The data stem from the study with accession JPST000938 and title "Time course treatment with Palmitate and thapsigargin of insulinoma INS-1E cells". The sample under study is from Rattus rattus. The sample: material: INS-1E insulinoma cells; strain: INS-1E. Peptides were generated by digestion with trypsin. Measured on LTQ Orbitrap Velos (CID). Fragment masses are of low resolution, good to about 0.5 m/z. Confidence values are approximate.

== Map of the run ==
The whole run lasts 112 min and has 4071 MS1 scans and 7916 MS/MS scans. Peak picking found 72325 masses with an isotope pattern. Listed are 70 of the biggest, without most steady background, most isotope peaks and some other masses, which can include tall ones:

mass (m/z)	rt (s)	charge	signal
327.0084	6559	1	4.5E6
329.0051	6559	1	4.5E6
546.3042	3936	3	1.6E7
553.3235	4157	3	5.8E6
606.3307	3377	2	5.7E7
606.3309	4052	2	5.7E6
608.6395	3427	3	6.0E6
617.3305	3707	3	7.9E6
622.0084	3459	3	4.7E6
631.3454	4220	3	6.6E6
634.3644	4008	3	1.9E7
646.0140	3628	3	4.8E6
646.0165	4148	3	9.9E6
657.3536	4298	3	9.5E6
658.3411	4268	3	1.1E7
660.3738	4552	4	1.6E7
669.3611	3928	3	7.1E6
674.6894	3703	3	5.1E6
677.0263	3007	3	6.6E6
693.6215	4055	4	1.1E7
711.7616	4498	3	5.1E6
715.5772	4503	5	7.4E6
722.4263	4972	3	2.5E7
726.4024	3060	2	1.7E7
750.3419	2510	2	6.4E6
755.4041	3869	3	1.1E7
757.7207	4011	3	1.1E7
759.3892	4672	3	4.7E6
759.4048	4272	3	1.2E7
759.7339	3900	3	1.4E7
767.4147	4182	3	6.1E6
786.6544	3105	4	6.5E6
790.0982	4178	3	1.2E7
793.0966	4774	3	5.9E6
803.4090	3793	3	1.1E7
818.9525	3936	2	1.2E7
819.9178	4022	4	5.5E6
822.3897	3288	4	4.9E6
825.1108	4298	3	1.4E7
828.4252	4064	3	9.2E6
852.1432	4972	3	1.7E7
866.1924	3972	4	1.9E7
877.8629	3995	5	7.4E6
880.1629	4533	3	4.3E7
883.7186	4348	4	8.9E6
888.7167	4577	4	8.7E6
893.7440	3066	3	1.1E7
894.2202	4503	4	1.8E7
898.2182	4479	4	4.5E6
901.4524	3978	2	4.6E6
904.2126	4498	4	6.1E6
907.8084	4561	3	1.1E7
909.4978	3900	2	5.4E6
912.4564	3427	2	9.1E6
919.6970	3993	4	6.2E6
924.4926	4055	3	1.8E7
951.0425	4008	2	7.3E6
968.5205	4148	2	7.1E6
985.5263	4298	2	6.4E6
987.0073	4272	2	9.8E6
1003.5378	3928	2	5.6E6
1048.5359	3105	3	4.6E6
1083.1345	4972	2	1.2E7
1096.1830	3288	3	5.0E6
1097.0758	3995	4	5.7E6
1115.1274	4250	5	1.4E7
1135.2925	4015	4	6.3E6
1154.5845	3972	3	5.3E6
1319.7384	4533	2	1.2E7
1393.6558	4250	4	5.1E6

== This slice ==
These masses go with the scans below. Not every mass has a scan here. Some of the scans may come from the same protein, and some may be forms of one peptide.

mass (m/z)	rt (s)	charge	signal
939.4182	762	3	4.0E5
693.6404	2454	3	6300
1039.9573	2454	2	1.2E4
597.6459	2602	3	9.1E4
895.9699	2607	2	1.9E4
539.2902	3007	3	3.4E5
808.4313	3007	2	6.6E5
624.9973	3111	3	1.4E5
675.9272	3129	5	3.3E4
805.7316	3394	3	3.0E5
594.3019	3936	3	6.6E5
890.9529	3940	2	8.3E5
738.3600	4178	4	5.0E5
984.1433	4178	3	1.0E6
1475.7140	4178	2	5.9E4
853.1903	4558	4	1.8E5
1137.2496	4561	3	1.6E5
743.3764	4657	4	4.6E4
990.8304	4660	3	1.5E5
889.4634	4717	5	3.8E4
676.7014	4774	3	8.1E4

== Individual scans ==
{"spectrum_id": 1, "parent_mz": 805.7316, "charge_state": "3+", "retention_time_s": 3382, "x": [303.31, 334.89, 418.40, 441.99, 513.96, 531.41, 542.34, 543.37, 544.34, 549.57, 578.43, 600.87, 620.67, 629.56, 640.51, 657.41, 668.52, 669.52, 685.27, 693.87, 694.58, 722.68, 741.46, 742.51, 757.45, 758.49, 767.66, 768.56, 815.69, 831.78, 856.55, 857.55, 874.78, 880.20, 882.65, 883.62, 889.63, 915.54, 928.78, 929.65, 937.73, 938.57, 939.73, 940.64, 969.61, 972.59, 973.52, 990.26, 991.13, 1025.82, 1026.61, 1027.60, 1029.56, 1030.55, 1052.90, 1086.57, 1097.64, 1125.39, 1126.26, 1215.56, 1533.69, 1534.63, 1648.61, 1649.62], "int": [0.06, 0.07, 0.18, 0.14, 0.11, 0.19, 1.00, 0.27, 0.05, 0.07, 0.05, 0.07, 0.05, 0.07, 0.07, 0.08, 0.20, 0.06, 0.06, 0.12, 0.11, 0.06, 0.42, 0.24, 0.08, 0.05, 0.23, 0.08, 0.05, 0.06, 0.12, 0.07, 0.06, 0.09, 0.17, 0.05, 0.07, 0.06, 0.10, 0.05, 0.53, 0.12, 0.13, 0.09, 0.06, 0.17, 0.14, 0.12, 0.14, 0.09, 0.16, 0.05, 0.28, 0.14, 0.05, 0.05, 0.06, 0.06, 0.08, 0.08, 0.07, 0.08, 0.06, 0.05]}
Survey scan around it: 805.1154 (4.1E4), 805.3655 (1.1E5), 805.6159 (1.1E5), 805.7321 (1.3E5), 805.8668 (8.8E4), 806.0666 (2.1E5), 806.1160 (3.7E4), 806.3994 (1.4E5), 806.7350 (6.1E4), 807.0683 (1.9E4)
Annotated peaks: b3^2+ at 334.89 | b1 at 418.40 | b5^2+ at 441.99 | b2 at 531.41 | y5 at 542.34 | y5 13C at 543.37 | b8^2+ at 600.87 | b9^2+ at 629.56 | y6 at 657.41 | b3 at 668.52 | b3 13C at 669.52 | b10^2+ at 693.87 | b11^2+ at 722.68 | b4 or y15^2+ at 767.66 | b13^2+ at 815.69 | y17^2+ at 874.78 | b14^2+ at 880.20 | b5 at 882.65 | b5 13C at 883.62 | y8 at 915.54 | b15-H2O^2+ at 928.78 | b15^2+ at 937.73 | b6 at 939.73 | b6 13C at 940.64 | y9 at 972.59 | y10 at 1029.56 | y10 13C at 1030.55 | b7 at 1086.57 | y12 at 1215.56 | y15 at 1533.69 | y15 13C at 1534.63 | y16 at 1648.61 | y16 13C at 1649.62
Candidate: [+304.2054]-ILHVN[+0.9840]GFNGEGGEEDPQAAR
Confidence in the match: probable, 90%
Close rivals: [+304.2054]-ILHVNGFN[+0.9840]GEGGEEDPQAAR [outside chance, 5%]
The peaks do not settle the modification site.
Protein: Guanine nucleotide-binding protein G(s) subunit alpha isoforms short (Gnas, P63095, Rattus norvegicus)

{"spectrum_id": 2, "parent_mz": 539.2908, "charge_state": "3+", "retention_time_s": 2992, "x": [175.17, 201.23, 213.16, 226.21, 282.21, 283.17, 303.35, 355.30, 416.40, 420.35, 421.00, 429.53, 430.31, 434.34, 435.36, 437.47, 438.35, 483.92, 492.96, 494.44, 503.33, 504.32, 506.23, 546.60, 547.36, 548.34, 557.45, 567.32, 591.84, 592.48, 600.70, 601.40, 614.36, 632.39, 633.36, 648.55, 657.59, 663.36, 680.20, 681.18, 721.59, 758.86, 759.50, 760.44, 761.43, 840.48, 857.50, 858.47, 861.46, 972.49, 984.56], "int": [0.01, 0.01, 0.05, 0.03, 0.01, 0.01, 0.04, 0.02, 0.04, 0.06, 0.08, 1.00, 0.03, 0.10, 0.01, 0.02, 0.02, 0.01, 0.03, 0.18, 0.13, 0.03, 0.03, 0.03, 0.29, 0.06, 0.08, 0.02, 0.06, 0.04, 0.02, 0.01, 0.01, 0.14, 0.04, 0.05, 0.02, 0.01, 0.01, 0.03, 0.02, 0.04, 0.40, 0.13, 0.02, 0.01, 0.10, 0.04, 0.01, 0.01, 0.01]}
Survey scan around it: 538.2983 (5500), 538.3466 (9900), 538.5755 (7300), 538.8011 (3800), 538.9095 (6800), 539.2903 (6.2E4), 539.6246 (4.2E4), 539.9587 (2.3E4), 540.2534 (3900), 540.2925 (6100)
Annotated peaks: y2 at 303.35 | y3 at 416.40 | y7^2+ at 429.53 | b1 at 434.34 | b1 13C at 435.36 | b6^2+ at 492.96 | y4 at 503.33 | y4 13C at 504.32 | b2 at 547.36 | b7^2+ at 557.45 | y5 at 632.39 | y5 13C at 633.36 | b9-H2O^2+ at 648.55 | b10^2+ at 721.59 | b4 at 759.50 | y7 at 857.50 | y7 13C at 858.47 | y8 at 972.49 | b6 at 984.56
Candidate: [+304.2054]-ELPDPQESIQR
Confidence in the match: secure, 99%
Protein: Serotransferrin (TF, Q29443, Bos taurus), a common contaminant

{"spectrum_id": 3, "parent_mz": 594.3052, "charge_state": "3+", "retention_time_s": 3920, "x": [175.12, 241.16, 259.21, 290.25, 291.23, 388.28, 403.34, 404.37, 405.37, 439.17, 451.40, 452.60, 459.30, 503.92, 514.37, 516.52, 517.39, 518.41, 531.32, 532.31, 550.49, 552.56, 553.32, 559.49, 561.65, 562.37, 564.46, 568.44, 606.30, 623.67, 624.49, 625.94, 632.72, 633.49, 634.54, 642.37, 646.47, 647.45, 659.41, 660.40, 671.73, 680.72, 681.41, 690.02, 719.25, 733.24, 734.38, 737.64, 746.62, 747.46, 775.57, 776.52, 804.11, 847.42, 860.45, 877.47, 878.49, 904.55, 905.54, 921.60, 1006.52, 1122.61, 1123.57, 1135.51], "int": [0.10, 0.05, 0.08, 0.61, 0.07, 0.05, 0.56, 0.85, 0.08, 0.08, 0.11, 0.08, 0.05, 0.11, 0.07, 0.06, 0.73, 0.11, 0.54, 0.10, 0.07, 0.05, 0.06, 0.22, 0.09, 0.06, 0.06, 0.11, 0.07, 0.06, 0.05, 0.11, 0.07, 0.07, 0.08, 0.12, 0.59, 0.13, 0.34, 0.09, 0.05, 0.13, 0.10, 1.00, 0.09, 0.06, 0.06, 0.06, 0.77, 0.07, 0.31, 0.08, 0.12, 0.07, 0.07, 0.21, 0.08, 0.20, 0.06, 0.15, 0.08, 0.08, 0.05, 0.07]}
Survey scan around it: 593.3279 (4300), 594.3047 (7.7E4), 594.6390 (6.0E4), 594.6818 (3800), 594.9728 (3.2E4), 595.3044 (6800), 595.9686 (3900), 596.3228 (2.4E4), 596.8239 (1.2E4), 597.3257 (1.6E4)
Annotated peaks: y1 at 175.12 | y2 at 290.25 | y3 at 403.34 | b1 at 404.37 | b1 13C at 405.37 | y6^2+ at 439.17 | y7^2+ at 503.92 | y4-NH3 at 514.37 | b2 at 517.39 | b2 13C at 518.41 | y4 at 531.32 | y4 13C at 532.31 | y8-H2O^2+ at 559.49 | b6^2+ at 561.65 | y8^2+ at 568.44 | b7^2+ at 625.94 | y5-NH3 at 642.37 | b3 at 646.47 | b3 13C at 647.45 | y5 at 659.41 | y5 13C at 660.40 | b8^2+ at 690.02 | b9-H2O^2+ at 737.64 | b9^2+ at 746.62 | b4 at 775.57 | b4 13C at 776.52 | b10^2+ at 804.11 | y6-NH3 at 860.45 | y6 at 877.47 | y6 13C at 878.49 | b5 at 904.55 | b5 13C at 905.54 | y7 at 1006.52 | b6 at 1122.61 | b6 13C at 1123.57 | y8 at 1135.51
Candidate: [+304.2054]-VIEEEW[+31.9898]QQIDR
Confidence in the match: probable, 90%
Protein: Solute carrier family 25 member 3 (Tmpo, A0A8I6AFR4, Rattus norvegicus)

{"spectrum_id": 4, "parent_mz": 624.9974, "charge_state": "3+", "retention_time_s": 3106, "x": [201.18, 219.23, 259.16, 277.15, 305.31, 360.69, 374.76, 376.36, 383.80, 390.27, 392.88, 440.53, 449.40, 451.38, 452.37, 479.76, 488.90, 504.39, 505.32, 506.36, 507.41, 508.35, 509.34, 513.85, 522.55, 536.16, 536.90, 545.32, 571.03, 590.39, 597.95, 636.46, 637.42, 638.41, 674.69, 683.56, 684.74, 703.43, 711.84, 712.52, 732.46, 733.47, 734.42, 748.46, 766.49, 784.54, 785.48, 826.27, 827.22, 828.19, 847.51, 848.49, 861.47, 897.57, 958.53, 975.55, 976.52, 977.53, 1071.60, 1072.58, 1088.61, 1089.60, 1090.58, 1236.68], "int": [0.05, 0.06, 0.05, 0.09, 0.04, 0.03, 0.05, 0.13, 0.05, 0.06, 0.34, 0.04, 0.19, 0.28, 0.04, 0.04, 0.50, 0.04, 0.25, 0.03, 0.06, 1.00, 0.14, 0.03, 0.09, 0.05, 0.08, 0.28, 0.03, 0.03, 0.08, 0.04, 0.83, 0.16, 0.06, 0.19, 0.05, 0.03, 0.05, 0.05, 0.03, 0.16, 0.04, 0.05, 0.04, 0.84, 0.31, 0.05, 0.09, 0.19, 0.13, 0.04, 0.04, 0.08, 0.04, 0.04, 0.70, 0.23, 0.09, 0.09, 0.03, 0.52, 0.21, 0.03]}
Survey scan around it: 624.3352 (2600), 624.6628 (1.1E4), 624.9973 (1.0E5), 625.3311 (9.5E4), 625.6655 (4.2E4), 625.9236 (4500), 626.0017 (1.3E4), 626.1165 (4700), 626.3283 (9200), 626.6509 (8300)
Annotated peaks: b1 at 376.36 | y4^2+ at 392.88 | y5^2+ at 449.40 | y1 at 451.38 | y1 13C at 452.37 | b6-H2O^2+ at 479.76 | b6^2+ at 488.90 | b2 at 505.32 | b2 13C at 506.36 | y2 at 508.35 | y2 13C at 509.34 | y6^2+ at 513.85 | b7^2+ at 545.32 | y7^2+ at 571.03 | a3 at 590.39 | y3 at 637.42 | y3 13C at 638.41 | b9^2+ at 683.56 | b10^2+ at 711.84 | b4 at 733.47 | b4 13C at 734.42 | y4-H2O at 766.49 | y4 at 784.54 | y4 13C at 785.48 | b5 at 847.51 | b5 13C at 848.49 | y5 at 897.57 | b6-H2O at 958.53 | b6 at 976.52 | b6 13C at 977.53 | b7-H2O at 1071.60 | b7 at 1089.60 | b7 13C at 1090.58 | b8 at 1236.68
Candidate: [+304.2054]-AELDNELM[+15.9949]EGK[+304.2054]
Confidence in the match: secure, 99%
Protein: Serine/threonine-protein kinase PRP4 homolog (Prp4k, Q5RKH1, Rattus norvegicus)

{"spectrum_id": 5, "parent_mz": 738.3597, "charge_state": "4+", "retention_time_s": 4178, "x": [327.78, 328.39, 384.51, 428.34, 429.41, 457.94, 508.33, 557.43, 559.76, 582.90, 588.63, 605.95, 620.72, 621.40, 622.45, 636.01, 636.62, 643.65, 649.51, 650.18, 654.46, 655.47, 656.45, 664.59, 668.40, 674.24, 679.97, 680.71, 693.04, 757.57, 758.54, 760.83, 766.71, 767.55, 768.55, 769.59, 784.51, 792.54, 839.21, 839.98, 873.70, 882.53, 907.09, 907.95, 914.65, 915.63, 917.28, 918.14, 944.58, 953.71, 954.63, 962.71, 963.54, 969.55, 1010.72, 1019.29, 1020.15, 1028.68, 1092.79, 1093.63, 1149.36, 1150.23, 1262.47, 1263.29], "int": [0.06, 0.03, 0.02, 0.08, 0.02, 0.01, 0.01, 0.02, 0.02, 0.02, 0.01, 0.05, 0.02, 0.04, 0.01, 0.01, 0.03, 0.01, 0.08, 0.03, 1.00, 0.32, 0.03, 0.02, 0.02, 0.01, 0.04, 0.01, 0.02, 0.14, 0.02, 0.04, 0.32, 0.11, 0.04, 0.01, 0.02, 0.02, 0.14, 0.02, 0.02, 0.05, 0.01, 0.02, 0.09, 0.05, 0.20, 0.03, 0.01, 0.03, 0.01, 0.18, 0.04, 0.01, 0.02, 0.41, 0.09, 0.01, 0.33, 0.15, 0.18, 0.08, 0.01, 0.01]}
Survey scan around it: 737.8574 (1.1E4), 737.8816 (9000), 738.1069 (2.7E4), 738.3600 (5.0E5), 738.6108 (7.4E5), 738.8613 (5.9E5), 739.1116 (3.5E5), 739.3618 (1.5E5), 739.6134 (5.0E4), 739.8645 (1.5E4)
Annotated peaks: y6^2+ at 327.78 | y4 at 428.34 | y4 13C at 429.41 | y6 at 654.46 | y6 13C at 655.47 | b9^2+ at 664.59 | b10^2+ at 693.04 | b11^2+ at 757.57 | b12^2+ at 839.21 | b13^2+ at 882.53 | y8 at 914.65 | y8 13C at 915.63 | b14^2+ at 962.71 | b15^2+ at 1019.29 | b16^2+ at 1092.79 | b17^2+ at 1149.36
Candidate: [+304.2054]-YTVDADDRSGEYSC[+57.0215]IFLPEPVGR
Confidence in the match: secure, 99%
Protein: Basigin (Bsg, P26453, Rattus norvegicus)

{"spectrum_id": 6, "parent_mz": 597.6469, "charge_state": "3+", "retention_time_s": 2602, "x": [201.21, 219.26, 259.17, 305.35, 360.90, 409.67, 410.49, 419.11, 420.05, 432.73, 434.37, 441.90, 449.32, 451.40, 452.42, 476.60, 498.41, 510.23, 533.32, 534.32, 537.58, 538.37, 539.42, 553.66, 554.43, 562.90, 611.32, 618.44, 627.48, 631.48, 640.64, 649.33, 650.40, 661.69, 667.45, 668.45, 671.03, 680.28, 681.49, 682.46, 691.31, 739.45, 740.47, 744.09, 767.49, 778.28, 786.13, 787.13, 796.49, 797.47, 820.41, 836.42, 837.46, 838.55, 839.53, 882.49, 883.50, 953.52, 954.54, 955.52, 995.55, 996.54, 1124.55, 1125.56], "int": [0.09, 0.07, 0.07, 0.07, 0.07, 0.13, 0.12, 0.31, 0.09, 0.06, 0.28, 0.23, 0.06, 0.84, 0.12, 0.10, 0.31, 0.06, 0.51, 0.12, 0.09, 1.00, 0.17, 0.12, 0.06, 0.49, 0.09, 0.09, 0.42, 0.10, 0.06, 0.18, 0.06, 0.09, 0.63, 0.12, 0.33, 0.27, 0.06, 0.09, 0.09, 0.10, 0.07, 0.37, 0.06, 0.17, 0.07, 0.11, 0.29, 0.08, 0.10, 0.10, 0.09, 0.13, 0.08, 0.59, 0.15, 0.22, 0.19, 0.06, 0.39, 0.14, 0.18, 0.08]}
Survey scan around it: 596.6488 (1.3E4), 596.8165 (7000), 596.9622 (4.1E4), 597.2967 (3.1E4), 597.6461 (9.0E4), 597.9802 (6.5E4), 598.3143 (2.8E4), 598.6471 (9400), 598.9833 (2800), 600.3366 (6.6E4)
Annotated peaks: b5-H2O^2+ at 432.73 | b1 or y1-NH3 at 434.37 | b5^2+ at 441.90 | y1 at 451.40 | y1 13C at 452.42 | b6^2+ at 498.41 | b2 at 533.32 | b2 13C at 534.32 | y2 at 538.37 | y2 13C at 539.42 | b7^2+ at 562.90 | b8-H2O^2+ at 618.44 | b8^2+ at 627.48 | y3-H2O at 649.33 | y3 at 667.45 | y3 13C at 668.45 | b9^2+ at 671.03 | b3 at 680.28 | a4 at 739.45 | b4 at 767.49 | y4 at 796.49 | y4 13C at 797.47 | b5 at 882.49 | b5 13C at 883.50 | b6 at 995.55 | b6 13C at 996.54 | b7 at 1124.55 | b7 13C at 1125.56
Candidate: [+304.2054]-EVM[+15.9949]SDLEESK[+304.2054]
Confidence in the match: secure, 99%
Protein: AMP deaminase 2 (Ampd2, Q02356, Rattus norvegicus)

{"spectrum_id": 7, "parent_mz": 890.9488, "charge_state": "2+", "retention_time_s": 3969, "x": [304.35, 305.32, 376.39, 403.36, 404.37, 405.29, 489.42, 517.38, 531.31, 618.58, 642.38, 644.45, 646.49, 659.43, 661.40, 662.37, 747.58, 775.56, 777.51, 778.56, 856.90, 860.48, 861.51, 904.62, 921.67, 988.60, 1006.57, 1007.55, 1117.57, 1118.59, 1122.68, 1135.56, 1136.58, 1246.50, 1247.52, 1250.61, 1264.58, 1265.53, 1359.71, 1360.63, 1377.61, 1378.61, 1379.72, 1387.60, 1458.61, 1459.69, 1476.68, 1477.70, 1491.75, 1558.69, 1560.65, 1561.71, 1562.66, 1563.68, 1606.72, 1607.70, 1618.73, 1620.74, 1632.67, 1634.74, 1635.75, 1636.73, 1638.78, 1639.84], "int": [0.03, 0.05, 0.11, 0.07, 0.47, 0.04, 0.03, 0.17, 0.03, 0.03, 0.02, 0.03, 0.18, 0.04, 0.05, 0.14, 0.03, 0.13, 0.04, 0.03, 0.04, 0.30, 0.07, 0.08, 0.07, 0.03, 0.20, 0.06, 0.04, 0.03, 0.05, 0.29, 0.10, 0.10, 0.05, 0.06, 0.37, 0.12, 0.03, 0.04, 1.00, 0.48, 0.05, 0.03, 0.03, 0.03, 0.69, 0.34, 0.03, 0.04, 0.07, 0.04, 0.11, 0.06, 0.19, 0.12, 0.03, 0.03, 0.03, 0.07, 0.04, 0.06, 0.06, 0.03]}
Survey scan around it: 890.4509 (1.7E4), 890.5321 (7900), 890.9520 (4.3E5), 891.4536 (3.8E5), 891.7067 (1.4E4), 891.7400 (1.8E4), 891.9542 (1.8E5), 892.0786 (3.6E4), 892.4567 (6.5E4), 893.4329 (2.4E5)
Same neutral mass as scan 3, in a different charge state. Shared peaks include scan 3's b4, b5, b6, y3, y4, y5, y7 and y8.
Annotated peaks: a1 at 376.39 | y3 at 403.36 | b1 at 404.37 | b1 13C at 405.29 | a2 at 489.42 | b2 at 517.38 | y4 at 531.31 | a3 at 618.58 | y5-NH3 at 642.38 | b3 at 646.49 | y5 at 659.43 | a4 at 747.58 | b4 at 775.56 | y6-NH3 at 860.48 | y6-NH3 13C at 861.51 | b5 at 904.62 | y7-H2O at 988.60 | y7 at 1006.57 | y7 13C at 1007.55 | y8-H2O at 1117.57 | b6 at 1122.68 | y8 at 1135.56 | y8 13C at 1136.58 | b7 at 1250.61 | y9 at 1264.58 | y9 13C at 1265.53 | y10-H2O at 1359.71 | y10 at 1377.61 | y10 13C at 1378.61 | b9 at 1491.75 | b10 at 1606.72 | b10 13C at 1607.70
Candidate: [+304.2054]-VIEEEW[+31.9898]QQIDR
Confidence in the match: probable, 90%
Protein: Solute carrier family 25 member 3 (Tmpo, A0A8I6AFR4, Rattus norvegicus)

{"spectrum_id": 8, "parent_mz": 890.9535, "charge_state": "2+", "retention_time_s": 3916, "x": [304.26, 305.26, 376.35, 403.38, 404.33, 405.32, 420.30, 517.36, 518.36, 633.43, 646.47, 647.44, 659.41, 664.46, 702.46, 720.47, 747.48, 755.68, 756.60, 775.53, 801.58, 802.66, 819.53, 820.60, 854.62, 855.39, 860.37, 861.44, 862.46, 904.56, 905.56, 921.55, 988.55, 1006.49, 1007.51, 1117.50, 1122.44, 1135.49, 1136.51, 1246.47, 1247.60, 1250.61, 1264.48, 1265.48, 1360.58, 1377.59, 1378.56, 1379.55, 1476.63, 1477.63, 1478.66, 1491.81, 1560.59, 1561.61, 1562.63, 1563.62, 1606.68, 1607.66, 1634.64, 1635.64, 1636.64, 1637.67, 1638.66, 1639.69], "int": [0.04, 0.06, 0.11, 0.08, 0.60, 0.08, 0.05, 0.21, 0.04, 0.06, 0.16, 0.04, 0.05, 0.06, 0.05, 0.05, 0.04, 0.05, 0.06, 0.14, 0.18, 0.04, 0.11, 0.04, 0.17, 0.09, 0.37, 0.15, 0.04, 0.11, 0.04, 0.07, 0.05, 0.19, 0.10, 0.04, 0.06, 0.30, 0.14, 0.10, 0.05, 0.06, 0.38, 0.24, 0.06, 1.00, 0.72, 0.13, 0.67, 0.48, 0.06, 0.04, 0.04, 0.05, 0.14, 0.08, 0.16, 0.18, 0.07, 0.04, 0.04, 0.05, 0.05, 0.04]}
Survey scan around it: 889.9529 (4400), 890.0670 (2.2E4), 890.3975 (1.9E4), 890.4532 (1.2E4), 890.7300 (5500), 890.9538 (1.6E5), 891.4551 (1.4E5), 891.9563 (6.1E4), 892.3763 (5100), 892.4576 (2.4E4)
The same neutral mass as scan 3, at another charge and at about the same time. The peaks in common include scan 3's b3, b4, b5, b6, y3, y5, y7 and y8.
Annotated peaks: a1 at 376.35 | y3 at 403.38 | b1 at 404.33 | b1 13C at 405.32 | b2 at 517.36 | b2 13C at 518.36 | b3 at 646.47 | b3 13C at 647.44 | y5 at 659.41 | a4 at 747.48 | b4 at 775.53 | y6-NH3 at 860.37 | y6-NH3 13C at 861.44 | b5 at 904.56 | b5 13C at 905.56 | y7-H2O at 988.55 | y7 at 1006.49 | y7 13C at 1007.51 | y8-H2O at 1117.50 | b6 at 1122.44 | y8 at 1135.49 | y8 13C at 1136.51 | y9-H2O at 1246.47 | b7 at 1250.61 | y9 at 1264.48 | y9 13C at 1265.48 | y10 at 1377.59 | y10 13C at 1378.56 | b9 at 1491.81 | b10 at 1606.68 | b10 13C at 1607.66
Candidate: [+304.2054]-VIEEEW[+31.9898]QQIDR
Confidence in the match: probable, 90%
Protein: Solute carrier family 25 member 3 (Tmpo, A0A8I6AFR4, Rattus norvegicus)

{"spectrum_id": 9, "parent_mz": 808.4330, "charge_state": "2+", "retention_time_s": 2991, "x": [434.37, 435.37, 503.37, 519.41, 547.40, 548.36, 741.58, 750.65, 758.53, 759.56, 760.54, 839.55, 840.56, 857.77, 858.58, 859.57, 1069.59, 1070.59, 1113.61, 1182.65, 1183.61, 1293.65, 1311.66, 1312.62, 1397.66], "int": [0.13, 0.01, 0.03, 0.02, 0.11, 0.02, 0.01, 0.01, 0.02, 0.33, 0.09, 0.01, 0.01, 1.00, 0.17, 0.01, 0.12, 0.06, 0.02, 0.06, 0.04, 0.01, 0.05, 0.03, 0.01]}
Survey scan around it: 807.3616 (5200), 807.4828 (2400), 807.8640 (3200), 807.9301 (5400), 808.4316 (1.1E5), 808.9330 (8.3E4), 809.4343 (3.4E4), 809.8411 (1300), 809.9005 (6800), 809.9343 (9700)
The same neutral mass as scan 2, in a different charge state and at about the same time. Recurring here: scan 2's b1, b2, b4 and y4.
Annotated peaks: b1 at 434.37 | b1 13C at 435.37 | y4 at 503.37 | a2 at 519.41 | b2 at 547.40 | b2 13C at 548.36 | b4 at 759.56 | y9 at 1069.59 | y9 13C at 1070.59 | b7 at 1113.61
Candidate: [+304.2054]-ELPDPQESIQR
Confidence in the match: secure, 99%
Protein: Serotransferrin (TF, Q29443, Bos taurus), a common contaminant

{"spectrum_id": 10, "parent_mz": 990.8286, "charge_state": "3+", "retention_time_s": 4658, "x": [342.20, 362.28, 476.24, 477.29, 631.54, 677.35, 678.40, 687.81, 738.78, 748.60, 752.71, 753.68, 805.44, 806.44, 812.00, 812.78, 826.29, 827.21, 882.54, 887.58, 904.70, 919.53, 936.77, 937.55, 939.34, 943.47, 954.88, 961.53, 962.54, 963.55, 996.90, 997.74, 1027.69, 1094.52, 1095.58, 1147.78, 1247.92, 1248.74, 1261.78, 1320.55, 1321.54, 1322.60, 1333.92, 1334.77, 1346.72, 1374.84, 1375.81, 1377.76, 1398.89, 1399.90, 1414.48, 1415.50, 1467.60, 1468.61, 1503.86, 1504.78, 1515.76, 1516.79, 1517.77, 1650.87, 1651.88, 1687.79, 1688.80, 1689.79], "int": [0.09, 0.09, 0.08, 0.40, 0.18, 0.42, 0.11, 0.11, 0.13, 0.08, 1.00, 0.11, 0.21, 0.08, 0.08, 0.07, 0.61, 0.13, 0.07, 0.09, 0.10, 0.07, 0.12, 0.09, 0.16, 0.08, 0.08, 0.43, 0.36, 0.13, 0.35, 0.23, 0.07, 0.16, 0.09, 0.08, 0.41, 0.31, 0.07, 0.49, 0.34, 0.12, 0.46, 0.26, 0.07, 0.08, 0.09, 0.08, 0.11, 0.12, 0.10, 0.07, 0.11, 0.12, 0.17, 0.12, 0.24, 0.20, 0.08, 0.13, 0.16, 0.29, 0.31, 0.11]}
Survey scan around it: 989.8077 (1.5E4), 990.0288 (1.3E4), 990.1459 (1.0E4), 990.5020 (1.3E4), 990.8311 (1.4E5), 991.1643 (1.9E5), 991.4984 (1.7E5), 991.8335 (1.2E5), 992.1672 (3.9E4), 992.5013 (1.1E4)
Annotated peaks: b1 at 362.28 | y4 at 476.24 | b2 at 477.29 | b9^2+ at 631.54 | b4 at 677.35 | b4 13C at 678.40 | b10^2+ at 687.81 | b5 at 748.60 | b11^2+ at 752.71 | b12^2+ at 826.29 | y7 at 882.54 | b6-NH3 at 887.58 | b14^2+ at 939.34 | b15^2+ at 996.90 | y9 at 1094.52 | y9 13C at 1095.58 | y19^2+ at 1147.78 | y21^2+ at 1247.92 | b9 at 1261.78 | y11 at 1320.55 | y11 13C at 1321.54 | b10 at 1374.84 | b22^2+ at 1398.89 | y12 at 1467.60 | y12 13C at 1468.61 | b11 at 1503.86 | b11 13C at 1504.78 | b12 at 1650.87 | b12 13C at 1651.88
Candidate: [+304.2054]-GDTVARPLFLEFPEDPSTW[+31.9898]SVDR
Confidence in the match: probable, 85%
Close rivals: something else [outside chance, 15%]
Protein: Lysosomal alpha-glucosidase (Gaa, Q6P7A9, Rattus norvegicus)

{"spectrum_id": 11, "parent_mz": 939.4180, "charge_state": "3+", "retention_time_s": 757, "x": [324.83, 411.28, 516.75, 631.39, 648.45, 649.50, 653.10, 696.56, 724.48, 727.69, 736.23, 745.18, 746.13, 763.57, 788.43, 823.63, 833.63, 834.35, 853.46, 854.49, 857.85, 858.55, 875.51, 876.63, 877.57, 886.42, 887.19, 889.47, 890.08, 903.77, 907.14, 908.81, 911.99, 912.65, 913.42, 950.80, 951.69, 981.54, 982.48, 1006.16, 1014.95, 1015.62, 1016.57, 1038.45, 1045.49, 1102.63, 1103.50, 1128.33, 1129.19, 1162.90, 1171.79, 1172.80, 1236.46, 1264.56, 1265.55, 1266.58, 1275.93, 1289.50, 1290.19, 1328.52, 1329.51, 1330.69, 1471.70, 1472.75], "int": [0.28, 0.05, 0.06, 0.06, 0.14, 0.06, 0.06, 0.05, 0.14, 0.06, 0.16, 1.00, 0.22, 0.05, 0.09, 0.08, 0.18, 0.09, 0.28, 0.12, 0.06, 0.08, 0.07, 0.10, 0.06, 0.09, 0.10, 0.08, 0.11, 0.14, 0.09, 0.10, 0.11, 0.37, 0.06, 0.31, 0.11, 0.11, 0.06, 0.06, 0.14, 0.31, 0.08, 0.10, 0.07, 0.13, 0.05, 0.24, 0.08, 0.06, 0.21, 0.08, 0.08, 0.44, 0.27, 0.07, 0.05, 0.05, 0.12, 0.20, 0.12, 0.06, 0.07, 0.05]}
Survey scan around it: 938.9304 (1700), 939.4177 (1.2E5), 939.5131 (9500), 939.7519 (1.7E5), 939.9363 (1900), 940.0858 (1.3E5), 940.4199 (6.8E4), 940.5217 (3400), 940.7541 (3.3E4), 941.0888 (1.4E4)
Annotated peaks: y5^2+ at 324.83 | y9^2+ at 516.75 | y5 at 648.45 | y5 13C at 649.50 | y12^2+ at 653.10 | y13^2+ at 696.56 | y14^2+ at 745.18 | y6 at 763.57 | b6 at 788.43 | y24^3+ at 833.63 | y16^2+ at 857.85 | y25^3+ at 876.63 | y17^2+ at 886.42 | a7 at 889.47 | y19^2+ at 950.80 | y20-H2O^2+ at 1006.16 | y20^2+ at 1014.95 | b9 at 1045.49 | b10 or y10-NH3 at 1102.63 | y22^2+ at 1128.33 | y23^2+ at 1171.79 | b12 at 1328.52 | b12 13C at 1329.51 | y14-NH3 at 1471.70 | y14-NH3 13C at 1472.75
Candidate: [+42.0106]-M[+15.9949]ERSPEEGAGPEPSGQSPATDSTRER
Confidence in the match: probable, 90%
Protein: Extended synaptotagmin-1 (Esyt1, Q9Z1X1, Rattus norvegicus)

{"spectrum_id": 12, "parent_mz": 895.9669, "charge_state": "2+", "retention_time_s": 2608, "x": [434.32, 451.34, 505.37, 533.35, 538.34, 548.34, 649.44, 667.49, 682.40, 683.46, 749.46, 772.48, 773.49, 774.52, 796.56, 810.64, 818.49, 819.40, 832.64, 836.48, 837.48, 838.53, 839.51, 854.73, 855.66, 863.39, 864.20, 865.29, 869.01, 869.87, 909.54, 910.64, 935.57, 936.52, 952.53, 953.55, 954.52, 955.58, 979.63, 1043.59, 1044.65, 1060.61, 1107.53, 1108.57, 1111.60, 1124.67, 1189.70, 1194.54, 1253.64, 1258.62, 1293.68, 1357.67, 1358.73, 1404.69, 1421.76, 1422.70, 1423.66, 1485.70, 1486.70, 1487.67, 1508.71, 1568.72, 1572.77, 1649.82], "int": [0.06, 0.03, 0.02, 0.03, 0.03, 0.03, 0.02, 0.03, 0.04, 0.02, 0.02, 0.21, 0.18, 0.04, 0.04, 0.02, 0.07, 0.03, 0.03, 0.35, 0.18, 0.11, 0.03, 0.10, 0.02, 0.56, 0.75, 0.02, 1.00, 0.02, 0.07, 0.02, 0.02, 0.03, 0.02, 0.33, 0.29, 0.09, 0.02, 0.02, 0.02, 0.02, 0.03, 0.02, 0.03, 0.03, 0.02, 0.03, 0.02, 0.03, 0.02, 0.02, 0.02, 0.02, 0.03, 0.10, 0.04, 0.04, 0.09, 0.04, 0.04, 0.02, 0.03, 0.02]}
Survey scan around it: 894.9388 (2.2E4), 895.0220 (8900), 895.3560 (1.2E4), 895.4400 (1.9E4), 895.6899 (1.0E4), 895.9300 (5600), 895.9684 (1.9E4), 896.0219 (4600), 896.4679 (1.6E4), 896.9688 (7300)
Same neutral mass as scan 6, in a different charge state and at about the same time. Recurring here: scan 6's b2, b7, y1, y2, y3 and y4.
Annotated peaks: y1 at 451.34 | a2 at 505.37 | b2 at 533.35 | y2 at 538.34 | y3 at 667.49 | b4-H2O at 749.46 | y4 at 796.56 | y5 at 909.54 | y5 13C at 910.64 | y7 at 1111.60 | b7 at 1124.67 | b8 at 1253.64 | y8 at 1258.62
Candidate: [+304.2054]-EVM[+15.9949]SDLEESK[+304.2054]
Confidence in the match: secure, 99%
Protein: AMP deaminase 2 (Ampd2, Q02356, Rattus norvegicus)

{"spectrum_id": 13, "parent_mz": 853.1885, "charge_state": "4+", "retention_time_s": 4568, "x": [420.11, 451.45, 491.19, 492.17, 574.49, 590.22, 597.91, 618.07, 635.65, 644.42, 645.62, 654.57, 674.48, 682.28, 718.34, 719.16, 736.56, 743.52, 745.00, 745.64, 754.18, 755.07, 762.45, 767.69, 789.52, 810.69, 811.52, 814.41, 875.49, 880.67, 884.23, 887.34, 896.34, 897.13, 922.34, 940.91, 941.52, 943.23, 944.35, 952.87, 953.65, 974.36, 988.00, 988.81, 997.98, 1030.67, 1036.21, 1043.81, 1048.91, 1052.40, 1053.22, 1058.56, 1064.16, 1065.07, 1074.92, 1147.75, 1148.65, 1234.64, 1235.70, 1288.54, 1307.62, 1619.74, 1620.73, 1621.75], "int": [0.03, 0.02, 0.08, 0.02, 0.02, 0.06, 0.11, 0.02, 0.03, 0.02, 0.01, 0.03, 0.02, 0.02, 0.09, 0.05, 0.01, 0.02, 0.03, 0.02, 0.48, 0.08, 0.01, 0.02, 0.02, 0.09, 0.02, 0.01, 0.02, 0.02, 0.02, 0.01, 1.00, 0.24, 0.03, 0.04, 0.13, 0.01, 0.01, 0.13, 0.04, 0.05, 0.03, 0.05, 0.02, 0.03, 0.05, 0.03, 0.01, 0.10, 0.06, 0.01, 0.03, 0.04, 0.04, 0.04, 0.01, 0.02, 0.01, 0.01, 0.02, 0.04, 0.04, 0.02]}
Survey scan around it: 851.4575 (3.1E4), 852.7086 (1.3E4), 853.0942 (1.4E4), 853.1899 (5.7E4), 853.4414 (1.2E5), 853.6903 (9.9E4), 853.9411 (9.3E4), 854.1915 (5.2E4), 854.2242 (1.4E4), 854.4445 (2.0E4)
Annotated peaks: b3 at 420.11 | b4 at 491.19 | b4 13C at 492.17 | b5 at 590.22 | y16^3+ at 597.91 | y17^3+ at 635.65 | b9^2+ at 654.57 | b10^2+ or y13^2+ at 718.34 | b11^2+ at 754.18 | y14^2+ at 767.69 | b12^2+ at 810.69 | y16^2+ at 896.34 | y17^2+ at 952.87 | y18^2+ at 988.00 | b15^2+ at 988.81 | y26^3+ at 1036.21 | y19^2+ at 1052.40 | y10 at 1147.75 | y10 13C at 1148.65 | y11 at 1234.64 | y11 13C at 1235.70 | b12 at 1619.74 | b12 13C at 1620.73
Candidate: [+42.0106]-M[+15.9949]DDAVGDLK[+304.2054]QALPC[+57.0215]VAESPAVHVEVLQR
Confidence in the match: secure, 99%
Protein: Pachytene checkpoint protein 2 homolog (Trip13, Q5XHZ9, Rattus norvegicus)

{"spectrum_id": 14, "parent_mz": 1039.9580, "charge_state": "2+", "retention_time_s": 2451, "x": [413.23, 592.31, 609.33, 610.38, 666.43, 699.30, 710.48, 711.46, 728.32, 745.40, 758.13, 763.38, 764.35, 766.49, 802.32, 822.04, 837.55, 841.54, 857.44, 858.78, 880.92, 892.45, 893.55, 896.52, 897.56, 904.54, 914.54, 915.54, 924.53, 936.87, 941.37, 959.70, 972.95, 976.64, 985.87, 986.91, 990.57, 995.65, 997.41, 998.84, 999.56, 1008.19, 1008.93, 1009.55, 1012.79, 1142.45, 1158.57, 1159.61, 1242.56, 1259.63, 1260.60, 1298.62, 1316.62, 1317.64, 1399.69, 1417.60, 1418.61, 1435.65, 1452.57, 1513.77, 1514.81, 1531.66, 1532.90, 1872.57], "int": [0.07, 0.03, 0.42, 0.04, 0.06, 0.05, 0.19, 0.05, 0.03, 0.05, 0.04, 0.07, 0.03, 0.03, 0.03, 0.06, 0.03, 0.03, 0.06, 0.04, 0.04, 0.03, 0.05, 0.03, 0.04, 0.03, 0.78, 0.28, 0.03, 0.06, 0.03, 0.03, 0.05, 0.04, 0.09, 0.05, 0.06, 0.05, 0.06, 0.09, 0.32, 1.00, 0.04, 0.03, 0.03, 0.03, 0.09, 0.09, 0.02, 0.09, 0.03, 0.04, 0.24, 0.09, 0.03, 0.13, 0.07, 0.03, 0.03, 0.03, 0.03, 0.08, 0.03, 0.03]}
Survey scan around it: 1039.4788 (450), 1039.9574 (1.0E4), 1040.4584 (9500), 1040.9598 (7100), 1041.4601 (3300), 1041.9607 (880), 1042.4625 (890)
Annotated peaks: y3 at 413.23 | y5-NH3 at 592.31 | y5 at 609.33 | y5 13C at 610.38 | y6 at 710.48 | y6 13C at 711.46 | b6-H2O at 745.40 | b6 at 763.38 | b6 13C at 764.35 | y14^2+ at 766.49 | b7-H2O at 802.32 | y7 at 857.44 | y16^2+ at 880.92 | y8-H2O at 896.52 | y8 at 914.54 | y8 13C at 915.54 | y10 at 1158.57 | y11-NH3 at 1242.56 | y11 at 1259.63 | y11 13C at 1260.60 | y12-H2O at 1298.62 | y12 at 1316.62 | y12 13C at 1317.64 | y13-H2O at 1399.69 | y13 at 1417.60 | y13 13C at 1418.61 | b13-H2O at 1452.57 | y14-H2O at 1513.77 | y14 at 1531.66
Candidate: [+42.0106]-M[+15.9949]ETQNTGTEDGFTPVTHR
Confidence in the match: secure, 99%
Protein: RNA-binding protein PNO1 (Pno1, Q6VBQ8, Rattus norvegicus)

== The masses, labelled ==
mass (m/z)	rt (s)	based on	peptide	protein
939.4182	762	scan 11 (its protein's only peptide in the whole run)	[+42.0106]-M[+15.9949]ERSPEEGAGPEPSGQSPATDSTRER	Esyt1 (rests on one peptide)
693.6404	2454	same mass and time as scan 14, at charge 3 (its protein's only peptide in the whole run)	[+42.0106]-M[+15.9949]ETQNTGTEDGFTPVTHR	Pno1 (rests on one peptide)
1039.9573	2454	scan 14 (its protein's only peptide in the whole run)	[+42.0106]-M[+15.9949]ETQNTGTEDGFTPVTHR	Pno1 (rests on one peptide)
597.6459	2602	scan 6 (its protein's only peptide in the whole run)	[+304.2054]-EVM[+15.9949]SDLEESK[+304.2054]	Ampd2 (rests on one peptide)
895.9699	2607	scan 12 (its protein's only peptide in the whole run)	[+304.2054]-EVM[+15.9949]SDLEESK[+304.2054]	Ampd2 (rests on one peptide)
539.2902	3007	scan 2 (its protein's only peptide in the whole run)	[+304.2054]-ELPDPQESIQR	TF of Bos taurus, a contaminant (rests on one peptide)
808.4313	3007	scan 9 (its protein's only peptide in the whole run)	[+304.2054]-ELPDPQESIQR	TF of Bos taurus, a contaminant (rests on one peptide)
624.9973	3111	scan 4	[+304.2054]-AELDNELM[+15.9949]EGK[+304.2054]	Prp4k
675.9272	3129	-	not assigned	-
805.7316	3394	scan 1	[+304.2054]-ILHVN[+0.9840]GFNGEGGEEDPQAAR (site uncertain)	Gnas
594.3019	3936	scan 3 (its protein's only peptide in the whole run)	[+304.2054]-VIEEEW[+31.9898]QQIDR	Tmpo (rests on one peptide)
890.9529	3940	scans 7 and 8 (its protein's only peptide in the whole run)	[+304.2054]-VIEEEW[+31.9898]QQIDR	Tmpo (rests on one peptide)
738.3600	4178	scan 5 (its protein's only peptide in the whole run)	[+304.2054]-YTVDADDRSGEYSC[+57.0215]IFLPEPVGR	Bsg (rests on one peptide)
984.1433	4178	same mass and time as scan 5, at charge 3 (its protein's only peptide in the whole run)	[+304.2054]-YTVDADDRSGEYSC[+57.0215]IFLPEPVGR	Bsg (rests on one peptide)
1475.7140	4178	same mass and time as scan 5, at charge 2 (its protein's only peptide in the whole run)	[+304.2054]-YTVDADDRSGEYSC[+57.0215]IFLPEPVGR	Bsg (rests on one peptide)
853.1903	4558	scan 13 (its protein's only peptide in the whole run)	[+42.0106]-M[+15.9949]DDAVGDLK[+304.2054]QALPC[+57.0215]VAESPAVHVEVLQR	Trip13 (rests on one peptide)
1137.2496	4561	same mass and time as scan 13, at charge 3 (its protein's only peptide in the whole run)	[+42.0106]-M[+15.9949]DDAVGDLK[+304.2054]QALPC[+57.0215]VAESPAVHVEVLQR	Trip13 (rests on one peptide)
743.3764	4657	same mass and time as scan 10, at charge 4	[+304.2054]-GDTVARPLFLEFPEDPSTW[+31.9898]SVDR	Gaa
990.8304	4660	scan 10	[+304.2054]-GDTVARPLFLEFPEDPSTW[+31.9898]SVDR	Gaa
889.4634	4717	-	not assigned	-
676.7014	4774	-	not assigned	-